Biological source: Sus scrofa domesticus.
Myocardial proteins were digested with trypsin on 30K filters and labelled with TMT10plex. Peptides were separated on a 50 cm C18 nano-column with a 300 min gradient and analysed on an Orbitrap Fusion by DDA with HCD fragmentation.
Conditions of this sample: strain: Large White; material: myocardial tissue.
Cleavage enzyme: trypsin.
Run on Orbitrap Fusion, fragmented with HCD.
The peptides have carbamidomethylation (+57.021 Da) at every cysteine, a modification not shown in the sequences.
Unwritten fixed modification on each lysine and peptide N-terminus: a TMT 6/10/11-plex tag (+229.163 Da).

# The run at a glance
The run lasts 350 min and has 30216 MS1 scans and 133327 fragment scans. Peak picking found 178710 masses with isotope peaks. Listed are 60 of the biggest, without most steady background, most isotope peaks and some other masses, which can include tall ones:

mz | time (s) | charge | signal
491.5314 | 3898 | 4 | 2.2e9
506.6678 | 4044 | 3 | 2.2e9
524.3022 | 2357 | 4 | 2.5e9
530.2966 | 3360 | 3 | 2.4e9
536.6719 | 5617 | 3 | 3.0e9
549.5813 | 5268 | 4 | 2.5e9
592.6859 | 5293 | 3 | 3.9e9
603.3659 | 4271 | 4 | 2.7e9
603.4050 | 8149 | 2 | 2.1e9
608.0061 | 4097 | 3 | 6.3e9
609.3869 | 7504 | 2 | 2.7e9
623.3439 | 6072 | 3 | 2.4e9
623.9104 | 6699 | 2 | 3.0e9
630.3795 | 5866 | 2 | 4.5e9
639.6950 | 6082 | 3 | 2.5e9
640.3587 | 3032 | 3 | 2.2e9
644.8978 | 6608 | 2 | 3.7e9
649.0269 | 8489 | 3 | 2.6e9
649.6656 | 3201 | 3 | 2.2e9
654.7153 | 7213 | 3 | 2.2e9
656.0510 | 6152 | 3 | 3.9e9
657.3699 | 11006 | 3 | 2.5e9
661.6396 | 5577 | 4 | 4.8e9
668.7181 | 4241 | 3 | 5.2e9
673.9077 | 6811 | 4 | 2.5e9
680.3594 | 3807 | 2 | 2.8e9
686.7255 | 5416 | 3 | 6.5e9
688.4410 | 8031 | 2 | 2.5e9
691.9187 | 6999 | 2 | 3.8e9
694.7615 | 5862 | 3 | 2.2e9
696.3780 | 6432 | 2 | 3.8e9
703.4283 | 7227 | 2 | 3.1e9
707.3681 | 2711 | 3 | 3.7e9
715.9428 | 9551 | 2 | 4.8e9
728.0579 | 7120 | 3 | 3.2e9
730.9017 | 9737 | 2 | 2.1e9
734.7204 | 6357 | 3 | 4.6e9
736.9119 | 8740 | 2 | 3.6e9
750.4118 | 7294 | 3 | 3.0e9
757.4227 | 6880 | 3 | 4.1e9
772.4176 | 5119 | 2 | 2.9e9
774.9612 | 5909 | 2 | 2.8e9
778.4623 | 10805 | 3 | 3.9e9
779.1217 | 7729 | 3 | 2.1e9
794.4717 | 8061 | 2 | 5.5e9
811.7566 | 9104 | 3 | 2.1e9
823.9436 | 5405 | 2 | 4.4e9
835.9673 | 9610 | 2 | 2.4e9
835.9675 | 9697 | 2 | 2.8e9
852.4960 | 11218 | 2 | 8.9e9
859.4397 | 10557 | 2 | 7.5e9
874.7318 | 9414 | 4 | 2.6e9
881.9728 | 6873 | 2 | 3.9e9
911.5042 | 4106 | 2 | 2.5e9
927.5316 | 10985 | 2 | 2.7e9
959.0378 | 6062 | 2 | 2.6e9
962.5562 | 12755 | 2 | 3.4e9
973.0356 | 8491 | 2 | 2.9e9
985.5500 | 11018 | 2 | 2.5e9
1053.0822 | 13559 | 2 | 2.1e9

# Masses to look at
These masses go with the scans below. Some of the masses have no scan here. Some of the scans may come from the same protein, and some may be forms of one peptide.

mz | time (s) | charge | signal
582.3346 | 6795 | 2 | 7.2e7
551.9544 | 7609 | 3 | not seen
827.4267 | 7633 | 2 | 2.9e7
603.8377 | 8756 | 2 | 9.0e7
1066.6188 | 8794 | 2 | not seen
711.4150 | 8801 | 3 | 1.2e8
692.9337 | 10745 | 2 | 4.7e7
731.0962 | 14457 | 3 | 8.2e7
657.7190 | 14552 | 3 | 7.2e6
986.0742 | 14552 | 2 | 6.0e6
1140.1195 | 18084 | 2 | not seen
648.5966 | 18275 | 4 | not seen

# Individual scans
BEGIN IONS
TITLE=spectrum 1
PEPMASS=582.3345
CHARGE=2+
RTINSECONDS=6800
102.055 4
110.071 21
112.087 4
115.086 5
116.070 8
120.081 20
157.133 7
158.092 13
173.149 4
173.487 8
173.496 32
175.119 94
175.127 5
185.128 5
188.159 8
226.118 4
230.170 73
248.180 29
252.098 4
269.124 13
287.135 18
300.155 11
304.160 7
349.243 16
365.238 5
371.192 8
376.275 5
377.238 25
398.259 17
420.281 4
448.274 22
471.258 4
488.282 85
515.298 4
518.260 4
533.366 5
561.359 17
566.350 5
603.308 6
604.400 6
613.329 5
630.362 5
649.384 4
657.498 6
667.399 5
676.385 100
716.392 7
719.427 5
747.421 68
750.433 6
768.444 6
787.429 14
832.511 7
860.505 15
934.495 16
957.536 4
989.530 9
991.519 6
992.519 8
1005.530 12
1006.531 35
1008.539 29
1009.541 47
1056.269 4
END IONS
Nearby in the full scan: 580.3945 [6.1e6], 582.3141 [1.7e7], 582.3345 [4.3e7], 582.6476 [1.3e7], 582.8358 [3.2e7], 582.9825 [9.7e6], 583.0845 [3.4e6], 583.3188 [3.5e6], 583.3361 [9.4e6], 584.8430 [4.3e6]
Fragment ions: imm. E at 102.055; imm. R-NH3 at 112.087; imm. F at 120.081; internal-AL-CO at 157.133; y_1-NH3 at 158.092; y_1 at 175.119; internal-AL at 185.128; intact tag at 230.170; y_2-NH3 at 287.135; internal-ALD at 300.155; y_2 at 304.160; a_1 at 349.243; internal-ALDA at 371.192; b_1 at 377.238; a_2 at 420.281; b_2 at 448.274; y_4-NH3 at 471.258; y_4 at 488.282; a_3 at 533.366; b_3 at 561.359; y_5 at 603.308; b_4 at 676.385; y_6 at 716.392; a_5 at 719.427; b_5 at 747.421; y_7 at 787.429; a_6 at 832.511; b_6 at 860.505
Candidate: FALDAIER (secure)
From: Carnitine O-palmitoyltransferase 1, muscle isoform (CPT1B, Q8HY46)

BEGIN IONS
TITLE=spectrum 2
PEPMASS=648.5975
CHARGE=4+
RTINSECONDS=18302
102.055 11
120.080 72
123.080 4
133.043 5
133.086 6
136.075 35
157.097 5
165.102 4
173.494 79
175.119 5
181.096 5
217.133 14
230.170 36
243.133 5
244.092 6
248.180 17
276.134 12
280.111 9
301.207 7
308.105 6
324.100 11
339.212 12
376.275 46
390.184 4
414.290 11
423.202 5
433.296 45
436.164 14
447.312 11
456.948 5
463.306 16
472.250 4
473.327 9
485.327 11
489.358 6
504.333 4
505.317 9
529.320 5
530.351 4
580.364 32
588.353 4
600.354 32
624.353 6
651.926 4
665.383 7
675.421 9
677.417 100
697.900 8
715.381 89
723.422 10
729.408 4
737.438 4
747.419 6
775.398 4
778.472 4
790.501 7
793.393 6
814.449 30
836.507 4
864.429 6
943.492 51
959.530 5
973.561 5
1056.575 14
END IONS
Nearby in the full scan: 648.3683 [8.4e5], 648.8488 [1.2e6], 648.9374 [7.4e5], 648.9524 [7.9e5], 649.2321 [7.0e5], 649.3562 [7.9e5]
Fragment ions: imm. E at 102.055; imm. F at 120.080; imm. C(cam) at 133.043; imm. Y at 136.075; intact tag at 230.170; internal-EL at 243.133; internal-FQ at 276.134; internal-CF-CO at 280.111; b_1 at 301.207; internal-CF at 308.105; internal-YC at 324.100; y_4^2+ at 339.212; y_1 at 376.275; b_2 at 414.290; internal-FQF at 423.202; y_2 at 433.296; internal-CFQ at 436.164; b_3 at 485.327; y_3 at 580.364; b_4 at 600.354; y_4 at 677.417; b_5 at 715.381; y_5 at 790.501; b_6 at 814.449; b_7 at 943.492; b_8 at 1056.575
Candidate: ALADDVELYCFQFLPFGK (secure)
From: Carnitine O-palmitoyltransferase 1, muscle isoform (CPT1B, Q8HY46)

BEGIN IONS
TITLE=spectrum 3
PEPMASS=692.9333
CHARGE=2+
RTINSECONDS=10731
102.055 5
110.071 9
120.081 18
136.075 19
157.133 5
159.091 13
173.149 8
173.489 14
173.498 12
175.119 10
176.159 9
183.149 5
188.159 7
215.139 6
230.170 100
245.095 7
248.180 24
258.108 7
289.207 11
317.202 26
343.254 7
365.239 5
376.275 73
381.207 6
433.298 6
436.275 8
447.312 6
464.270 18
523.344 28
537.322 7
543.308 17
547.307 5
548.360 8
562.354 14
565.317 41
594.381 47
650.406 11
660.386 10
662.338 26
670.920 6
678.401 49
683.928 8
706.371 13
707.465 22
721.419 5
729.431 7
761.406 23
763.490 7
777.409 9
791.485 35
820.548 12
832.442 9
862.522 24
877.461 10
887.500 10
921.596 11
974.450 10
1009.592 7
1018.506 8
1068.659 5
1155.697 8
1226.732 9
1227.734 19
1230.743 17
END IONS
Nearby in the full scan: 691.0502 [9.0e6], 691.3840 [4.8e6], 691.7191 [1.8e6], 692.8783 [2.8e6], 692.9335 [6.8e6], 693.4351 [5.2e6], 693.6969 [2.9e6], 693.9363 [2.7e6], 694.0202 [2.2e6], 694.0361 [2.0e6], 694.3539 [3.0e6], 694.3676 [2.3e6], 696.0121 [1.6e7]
Fragment ions: imm. F at 120.081; internal-TL at 215.139; intact tag at 230.170; a_1 at 289.207; b_1 at 317.202; y_1 at 376.275; a_2 at 436.275; b_2 at 464.270; y_2 at 523.344; a_3 at 537.322; b_3-H2O at 547.307; b_3 at 565.317; y_3 at 594.381; a_4 at 650.406; b_4-H2O at 660.386; b_4 at 678.401; precursor-H2O^2+ at 683.928; y_4 at 707.465; a_5 at 763.490; b_5 at 791.485; y_5 at 820.548; b_6 at 862.522; y_6 at 921.596; b_7 at 1009.592; y_7 at 1068.659
Candidate: SFTLIAFK (secure)
From: Carnitine O-palmitoyltransferase 1, muscle isoform (CPT1B, Q8HY46)

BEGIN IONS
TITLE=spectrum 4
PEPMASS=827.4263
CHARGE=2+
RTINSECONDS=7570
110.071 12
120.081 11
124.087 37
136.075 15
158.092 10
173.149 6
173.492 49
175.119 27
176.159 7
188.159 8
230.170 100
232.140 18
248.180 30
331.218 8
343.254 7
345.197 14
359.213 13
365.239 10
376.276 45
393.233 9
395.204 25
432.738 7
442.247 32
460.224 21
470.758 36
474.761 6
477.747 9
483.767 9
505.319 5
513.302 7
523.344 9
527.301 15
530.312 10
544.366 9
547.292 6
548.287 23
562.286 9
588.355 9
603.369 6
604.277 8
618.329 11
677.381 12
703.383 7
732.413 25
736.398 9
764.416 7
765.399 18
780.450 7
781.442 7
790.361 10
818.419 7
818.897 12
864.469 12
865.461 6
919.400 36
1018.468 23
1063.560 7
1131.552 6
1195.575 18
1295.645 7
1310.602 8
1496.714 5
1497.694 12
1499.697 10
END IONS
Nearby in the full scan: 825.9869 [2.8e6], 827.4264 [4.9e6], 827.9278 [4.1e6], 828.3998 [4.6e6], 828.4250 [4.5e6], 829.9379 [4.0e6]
Fragment ions: imm. F at 120.081; y_1-NH3 at 158.092; y_1 at 175.119; intact tag at 230.170; y_2 at 232.140; a_1 at 331.218; b_1 at 359.213; b_3 at 547.292; b_4 at 618.329; b_5 at 765.399; precursor-H2O^2+ at 818.419; b_6 at 864.469; b_8 at 1063.560; y_12 at 1295.645
Candidate: ESTAFVQAMVEGR (secure)
From: Carnitine O-palmitoyltransferase 1, muscle isoform (CPT1B, Q8HY46)
Probable co-eluting peptide: DDGSWEVIEGYR (2+), giving y_3 at 395.204; b_2 at 460.224; b_4 at 604.277; y_6 at 736.398; b_5 at 790.361; b_6 at 919.400; b_7 at 1018.468; b_8 at 1131.552; y_10 at 1195.575; y_11 at 1310.602

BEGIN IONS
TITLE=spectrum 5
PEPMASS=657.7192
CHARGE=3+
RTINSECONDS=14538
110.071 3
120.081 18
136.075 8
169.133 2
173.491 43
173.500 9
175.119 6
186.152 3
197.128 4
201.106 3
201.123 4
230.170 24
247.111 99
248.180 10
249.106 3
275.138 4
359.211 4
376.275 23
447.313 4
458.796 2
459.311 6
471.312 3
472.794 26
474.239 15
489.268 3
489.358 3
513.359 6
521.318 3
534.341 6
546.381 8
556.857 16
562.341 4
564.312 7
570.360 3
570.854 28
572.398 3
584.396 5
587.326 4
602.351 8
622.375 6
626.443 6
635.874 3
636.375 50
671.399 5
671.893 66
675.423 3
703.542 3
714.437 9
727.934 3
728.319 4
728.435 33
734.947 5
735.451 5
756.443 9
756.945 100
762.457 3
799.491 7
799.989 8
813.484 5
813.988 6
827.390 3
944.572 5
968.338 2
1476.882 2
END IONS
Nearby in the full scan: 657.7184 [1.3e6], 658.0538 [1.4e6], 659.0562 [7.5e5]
Fragment ions: internal-PV-CO at 169.133; internal-PV at 197.128; intact tag at 230.170; y_2 at 247.111; b_1 at 359.211; b_4^2+ at 472.794; b_2 at 474.239; b_5^2+ at 521.318; b_6-NH3^2+ at 562.341; b_6^2+ at 570.854; b_3 at 587.326; b_7^2+ at 636.375; b_8^2+ at 671.893; b_9^2+ at 728.435; b_10^2+ at 756.945; b_11^2+ at 813.484; b_11^2+ iso1 at 813.988; b_4 at 944.572
Candidate: EDIKPVMALGIVPM (secure)
From: Carnitine O-palmitoyltransferase 1, muscle isoform (CPT1B, Q8HY46)

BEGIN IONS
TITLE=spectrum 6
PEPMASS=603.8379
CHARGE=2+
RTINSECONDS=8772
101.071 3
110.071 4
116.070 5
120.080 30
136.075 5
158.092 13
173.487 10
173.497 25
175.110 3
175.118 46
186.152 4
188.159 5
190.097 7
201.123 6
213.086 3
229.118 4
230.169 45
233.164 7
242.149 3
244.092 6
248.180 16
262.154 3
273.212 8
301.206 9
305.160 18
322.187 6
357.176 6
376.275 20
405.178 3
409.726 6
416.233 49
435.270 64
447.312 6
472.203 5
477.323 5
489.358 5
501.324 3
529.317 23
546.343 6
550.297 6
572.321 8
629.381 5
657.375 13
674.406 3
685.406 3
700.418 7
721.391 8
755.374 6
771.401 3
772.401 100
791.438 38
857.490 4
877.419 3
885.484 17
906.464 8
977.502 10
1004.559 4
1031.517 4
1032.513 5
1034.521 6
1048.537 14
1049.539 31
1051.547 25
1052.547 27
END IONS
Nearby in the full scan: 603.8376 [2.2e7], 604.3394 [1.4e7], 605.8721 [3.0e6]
Fragment ions: imm. Q at 101.071; imm. F at 120.080; y_1-NH3 at 158.092; y_1 at 175.118; internal-DL-CO at 201.123; internal-DL at 229.118; intact tag at 230.169; internal-LQ at 242.149; internal-QD at 244.092; a_1 at 273.212; b_1 at 301.206; y_2-NH3 at 305.160; y_2 at 322.187; internal-DLQ at 357.176; b_2 at 416.233; y_3 at 435.270; internal-DLQD at 472.203; a_3 at 501.324; b_3 at 529.317; y_4 at 550.297; a_4 at 629.381; b_4 at 657.375; b_5-NH3 at 755.374; b_5 at 772.401; y_6 at 791.438; a_6 at 857.490; b_6 at 885.484; y_7 at 906.464
Candidate: ADLQDLFR (secure)
From: Carnitine O-palmitoyltransferase 1, muscle isoform (CPT1B, Q8HY46)

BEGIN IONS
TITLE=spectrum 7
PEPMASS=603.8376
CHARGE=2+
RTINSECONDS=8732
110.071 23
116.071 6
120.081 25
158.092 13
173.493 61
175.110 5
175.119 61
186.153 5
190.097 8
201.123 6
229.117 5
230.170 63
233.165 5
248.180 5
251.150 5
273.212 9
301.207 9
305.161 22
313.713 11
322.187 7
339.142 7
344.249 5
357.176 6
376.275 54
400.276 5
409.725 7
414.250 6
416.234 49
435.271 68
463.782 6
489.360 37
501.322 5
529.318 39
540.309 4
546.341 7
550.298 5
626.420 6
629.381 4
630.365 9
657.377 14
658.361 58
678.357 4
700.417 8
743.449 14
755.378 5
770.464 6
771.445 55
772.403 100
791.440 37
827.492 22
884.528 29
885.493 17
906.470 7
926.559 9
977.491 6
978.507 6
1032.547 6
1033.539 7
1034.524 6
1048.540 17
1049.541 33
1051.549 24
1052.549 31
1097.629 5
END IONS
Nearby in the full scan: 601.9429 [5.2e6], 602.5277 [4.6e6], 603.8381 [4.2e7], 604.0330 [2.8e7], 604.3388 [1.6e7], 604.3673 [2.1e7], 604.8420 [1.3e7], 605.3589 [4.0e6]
Same precursor as scan 6. Recurring here: scan 6's b_5, b_6, y_1, y_2, y_3, y_4, y_6 and y_7.
Fragment ions: imm. F at 120.081; y_1-NH3 at 158.092; y_1 at 175.119; internal-DL-CO at 201.123; internal-DL at 229.117; intact tag at 230.170; a_1 at 273.212; b_1 at 301.207; y_2-NH3 at 305.161; y_2 at 322.187; internal-DLQ at 357.176; b_2 at 416.234; y_3 at 435.271; a_3 at 501.322; b_3 at 529.318; y_4 at 550.298; a_4 at 629.381; b_4 at 657.377; y_5 at 678.357; b_5-NH3 at 755.378; b_5 at 772.403; y_6 at 791.440; b_6 at 885.493; y_7 at 906.470; b_7 at 1032.547
Candidate: ADLQDLFR (secure)
From: Carnitine O-palmitoyltransferase 1, muscle isoform (CPT1B, Q8HY46)
Probable co-eluting peptide: GLEELLVGGSHLK (3+), giving y_1 at 376.275; b_2 at 400.276; y_2 at 489.360; y_3 at 626.420; b_4 at 658.361; b_5 at 771.445; y_6 at 827.492; b_6 at 884.528; y_7 at 926.559

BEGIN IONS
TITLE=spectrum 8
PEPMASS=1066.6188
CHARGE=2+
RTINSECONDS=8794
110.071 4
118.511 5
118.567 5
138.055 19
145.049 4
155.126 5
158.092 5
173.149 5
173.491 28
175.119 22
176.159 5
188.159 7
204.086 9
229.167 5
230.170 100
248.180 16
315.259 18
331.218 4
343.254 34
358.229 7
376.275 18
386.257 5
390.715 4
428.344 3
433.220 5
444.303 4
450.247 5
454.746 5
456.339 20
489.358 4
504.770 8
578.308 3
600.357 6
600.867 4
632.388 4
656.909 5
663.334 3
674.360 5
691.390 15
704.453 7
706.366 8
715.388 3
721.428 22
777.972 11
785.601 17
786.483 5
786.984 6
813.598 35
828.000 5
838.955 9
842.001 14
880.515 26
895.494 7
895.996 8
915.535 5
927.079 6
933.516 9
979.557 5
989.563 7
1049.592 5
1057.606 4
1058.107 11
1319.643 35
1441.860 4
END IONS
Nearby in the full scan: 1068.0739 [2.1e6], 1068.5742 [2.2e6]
Fragment ions: y_1-NH3 at 158.092; y_1 at 175.119; intact tag at 230.170; a_1 at 315.259; b_1 at 343.254; a_2 at 428.344; y_3-NH3 at 433.220; y_3 at 450.247; b_2 at 456.339; y_4 at 578.308; b_7^2+ at 656.909; y_5-NH3 at 674.360; y_5 at 691.390; b_8^2+ at 721.428; b_9^2+ at 777.972; a_3 at 785.601; b_3 at 813.598; y_11^2+ at 838.955; b_10^2+ at 842.001; y_12^2+ at 895.494; y_12^2+ iso1 at 895.996; b_11^2+ at 915.535; y_7 at 933.516; b_12^2+ at 979.557; precursor-H2O^2+ at 1057.606; precursor-NH3^2+ at 1058.107; y_10 at 1319.643; b_8 at 1441.860
Candidate: LLKPCELELQFQR (secure)
From: Carnitine O-palmitoyltransferase 1, muscle isoform (CPT1B, Q8HY46)

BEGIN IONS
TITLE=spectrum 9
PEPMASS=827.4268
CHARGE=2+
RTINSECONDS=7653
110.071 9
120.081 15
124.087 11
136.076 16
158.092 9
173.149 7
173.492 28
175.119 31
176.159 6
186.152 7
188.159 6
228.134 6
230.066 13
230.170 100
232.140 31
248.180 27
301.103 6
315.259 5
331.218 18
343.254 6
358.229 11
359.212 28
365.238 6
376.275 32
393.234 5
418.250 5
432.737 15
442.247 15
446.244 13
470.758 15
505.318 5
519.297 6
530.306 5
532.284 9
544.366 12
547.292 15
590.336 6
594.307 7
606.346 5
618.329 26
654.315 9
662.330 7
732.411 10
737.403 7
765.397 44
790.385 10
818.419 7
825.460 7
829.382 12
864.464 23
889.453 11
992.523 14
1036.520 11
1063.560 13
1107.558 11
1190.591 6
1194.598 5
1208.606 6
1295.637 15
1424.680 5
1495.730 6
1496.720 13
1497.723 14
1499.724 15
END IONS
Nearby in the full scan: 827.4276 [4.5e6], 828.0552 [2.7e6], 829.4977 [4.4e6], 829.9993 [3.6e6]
Same precursor as scan 4. The peaks in common include scan 4's b_3, b_4, b_5, b_6, b_8, y_1, y_2 and y_12.
Fragment ions: imm. F at 120.081; y_1-NH3 at 158.092; y_1 at 175.119; internal-VQ at 228.134; intact tag at 230.170; y_2 at 232.140; a_1 at 331.218; b_1 at 359.212; a_2 at 418.250; b_2 at 446.244; a_3 at 519.297; b_3 at 547.292; a_4 at 590.336; b_4 at 618.329; y_6 at 662.330; a_5 at 737.403; b_5 at 765.397; y_7 at 790.385; precursor-H2O^2+ at 818.419; b_6 at 864.464; y_8 at 889.453; b_7 at 992.523; y_9 at 1036.520; b_8 at 1063.560; y_10 at 1107.558; y_11-H2O at 1190.591; b_9 at 1194.598; y_11 at 1208.606; y_12 at 1295.637
Candidate: ESTAFVQAMVEGR (secure)
From: Carnitine O-palmitoyltransferase 1, muscle isoform (CPT1B, Q8HY46)

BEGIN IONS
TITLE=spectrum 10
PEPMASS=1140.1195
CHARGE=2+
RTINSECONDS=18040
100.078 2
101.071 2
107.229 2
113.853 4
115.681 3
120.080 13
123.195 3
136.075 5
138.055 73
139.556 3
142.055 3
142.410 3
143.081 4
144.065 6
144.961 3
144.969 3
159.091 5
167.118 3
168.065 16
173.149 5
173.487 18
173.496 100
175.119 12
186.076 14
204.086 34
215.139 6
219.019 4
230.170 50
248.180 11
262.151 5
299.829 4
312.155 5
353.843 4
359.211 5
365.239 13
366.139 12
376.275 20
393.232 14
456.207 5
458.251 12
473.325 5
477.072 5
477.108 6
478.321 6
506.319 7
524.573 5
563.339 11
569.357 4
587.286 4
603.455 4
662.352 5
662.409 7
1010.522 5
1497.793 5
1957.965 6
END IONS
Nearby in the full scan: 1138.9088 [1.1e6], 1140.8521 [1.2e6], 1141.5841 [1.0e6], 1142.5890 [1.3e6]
Fragment ions: imm. F at 120.080; imm. Y at 136.075; imm. W at 159.091; y_1 at 175.119; intact tag at 230.170; a_1 at 365.239; b_1 at 393.232; y_3 at 458.251; a_2 at 478.321; b_2 at 506.319; b_3 at 563.339; y_4 at 587.286; b_4 at 662.409
Candidate: YLGVSSPFLAEVLSEPWR (probable)
From: Carnitine O-palmitoyltransferase 1, muscle isoform (CPT1B, Q8HY46)

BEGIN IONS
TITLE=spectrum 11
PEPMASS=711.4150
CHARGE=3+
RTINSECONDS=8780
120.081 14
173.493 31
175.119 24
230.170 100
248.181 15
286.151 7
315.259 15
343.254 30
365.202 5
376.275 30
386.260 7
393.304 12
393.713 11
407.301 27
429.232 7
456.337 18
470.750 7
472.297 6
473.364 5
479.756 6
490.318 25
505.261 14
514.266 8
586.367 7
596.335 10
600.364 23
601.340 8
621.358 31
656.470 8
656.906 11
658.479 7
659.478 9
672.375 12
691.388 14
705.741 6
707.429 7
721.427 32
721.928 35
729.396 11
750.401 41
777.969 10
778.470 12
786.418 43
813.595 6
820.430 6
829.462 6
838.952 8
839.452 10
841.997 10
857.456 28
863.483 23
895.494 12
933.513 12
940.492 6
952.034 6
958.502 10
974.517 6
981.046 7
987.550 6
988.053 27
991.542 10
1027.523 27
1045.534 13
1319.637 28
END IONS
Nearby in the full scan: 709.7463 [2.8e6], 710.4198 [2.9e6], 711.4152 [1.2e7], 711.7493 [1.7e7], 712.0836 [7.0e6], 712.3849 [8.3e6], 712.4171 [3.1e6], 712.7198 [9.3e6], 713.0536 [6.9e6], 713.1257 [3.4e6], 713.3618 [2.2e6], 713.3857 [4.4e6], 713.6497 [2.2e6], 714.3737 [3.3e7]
The same neutral mass as scan 8, at another charge and at about the same time. The peaks in common include that scan's b_9^2+, b_10^2+, y_1, y_5, y_7, y_10, y_11^2+ and y_12^2+.
Fragment ions: imm. F at 120.081; y_1 at 175.119; intact tag at 230.170; y_2-NH3 at 286.151; a_1 at 315.259; b_1 at 343.254; b_3^2+ at 407.301; b_2 at 456.337; b_6^2+ at 600.364; b_7^2+ at 656.906; y_5 at 691.388; precursor-NH3^3+ at 705.741; b_8^2+ at 721.427; b_8^2+ iso1 at 721.928; b_9^2+ at 777.969; b_9^2+ iso1 at 778.470; b_3 at 813.595; y_6 at 820.430; y_11^2+ at 838.952; y_11^2+ iso1 at 839.452; b_10^2+ at 841.997; y_12^2+ at 895.494; y_7 at 933.513; y_8-NH3 at 1045.534; y_10 at 1319.637
Candidate: LLKPCELELQFQR (secure)
From: Carnitine O-palmitoyltransferase 1, muscle isoform (CPT1B, Q8HY46)
Probable co-eluting peptide: LEEAGGATSVQIEMNK (3+), giving y_1 at 376.275; b_2 at 472.297; y_2 at 490.318; b_3 at 601.340; y_3 at 621.358; b_4 at 672.375; b_5 at 729.396; y_4 at 750.401; b_6 at 786.418; b_7 at 857.456; y_5 at 863.483; b_8 at 958.502; y_6 at 991.542

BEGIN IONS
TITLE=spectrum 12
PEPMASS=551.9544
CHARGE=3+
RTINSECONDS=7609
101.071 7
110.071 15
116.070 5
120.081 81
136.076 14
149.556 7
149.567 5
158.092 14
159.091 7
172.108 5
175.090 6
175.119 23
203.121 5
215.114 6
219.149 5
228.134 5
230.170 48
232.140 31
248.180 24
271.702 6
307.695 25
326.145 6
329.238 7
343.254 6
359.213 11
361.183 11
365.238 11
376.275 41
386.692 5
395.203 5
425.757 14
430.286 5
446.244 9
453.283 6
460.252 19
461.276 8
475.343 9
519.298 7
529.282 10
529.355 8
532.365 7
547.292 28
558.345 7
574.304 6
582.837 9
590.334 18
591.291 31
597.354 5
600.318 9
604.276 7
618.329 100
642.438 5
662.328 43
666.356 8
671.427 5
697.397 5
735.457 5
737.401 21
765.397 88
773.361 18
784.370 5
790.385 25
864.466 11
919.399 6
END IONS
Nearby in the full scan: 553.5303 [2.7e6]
The same neutral mass as scan 9, at another charge. The peaks in common include that scan's b_3, b_4, b_5, b_6, y_1, y_2, y_6 and y_7.
Fragment ions: imm. Q at 101.071; imm. F at 120.081; y_1-NH3 at 158.092; y_1 at 175.119; y_2-NH3 at 215.114; internal-VQ at 228.134; intact tag at 230.170; y_2 at 232.140; b_1 at 359.213; y_3 at 361.183; y_7-H2O^2+ at 386.692; b_2 at 446.244; y_4 at 460.252; a_3 at 519.298; b_3-H2O at 529.282; b_3 at 547.292; a_4 at 590.334; y_5 at 591.291; b_4-H2O at 600.318; b_4 at 618.329; y_6 at 662.328; a_5 at 737.401; b_5 at 765.397; y_7-NH3 at 773.361; y_7 at 790.385; b_6 at 864.466
Candidate: ESTAFVQAMVEGR (secure)
From: Carnitine O-palmitoyltransferase 1, muscle isoform (CPT1B, Q8HY46)

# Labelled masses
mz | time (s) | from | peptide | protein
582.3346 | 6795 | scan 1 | FALDAIER | CPT1B
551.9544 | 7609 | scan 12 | ESTAFVQAMVEGR | CPT1B
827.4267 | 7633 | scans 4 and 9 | ESTAFVQAMVEGR | CPT1B
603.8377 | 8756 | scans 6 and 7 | ADLQDLFR | CPT1B
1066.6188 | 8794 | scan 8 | LLKPCELELQFQR | CPT1B
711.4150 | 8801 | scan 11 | LLKPCELELQFQR | CPT1B
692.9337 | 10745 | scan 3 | SFTLIAFK | CPT1B
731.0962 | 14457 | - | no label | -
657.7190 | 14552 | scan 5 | EDIKPVMALGIVPM | CPT1B
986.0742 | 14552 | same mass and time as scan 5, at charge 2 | EDIKPVMALGIVPM | CPT1B
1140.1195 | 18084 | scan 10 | YLGVSSPFLAEVLSEPWR | CPT1B
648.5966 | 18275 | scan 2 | ALADDVELYCFQFLPFGK | CPT1B

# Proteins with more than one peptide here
- Scans 1, 2, 3, 4, 5, 6, 7, 8, 9, 10, 11 and 12: 8 peptides of Carnitine O-palmitoyltransferase 1, muscle isoform (CPT1B, Q8HY46). These scans cover residues 291-304, 354-366, 407-414, 456-463, 539-556, 611-623, 627-634 and 666-683 of its 772 residues.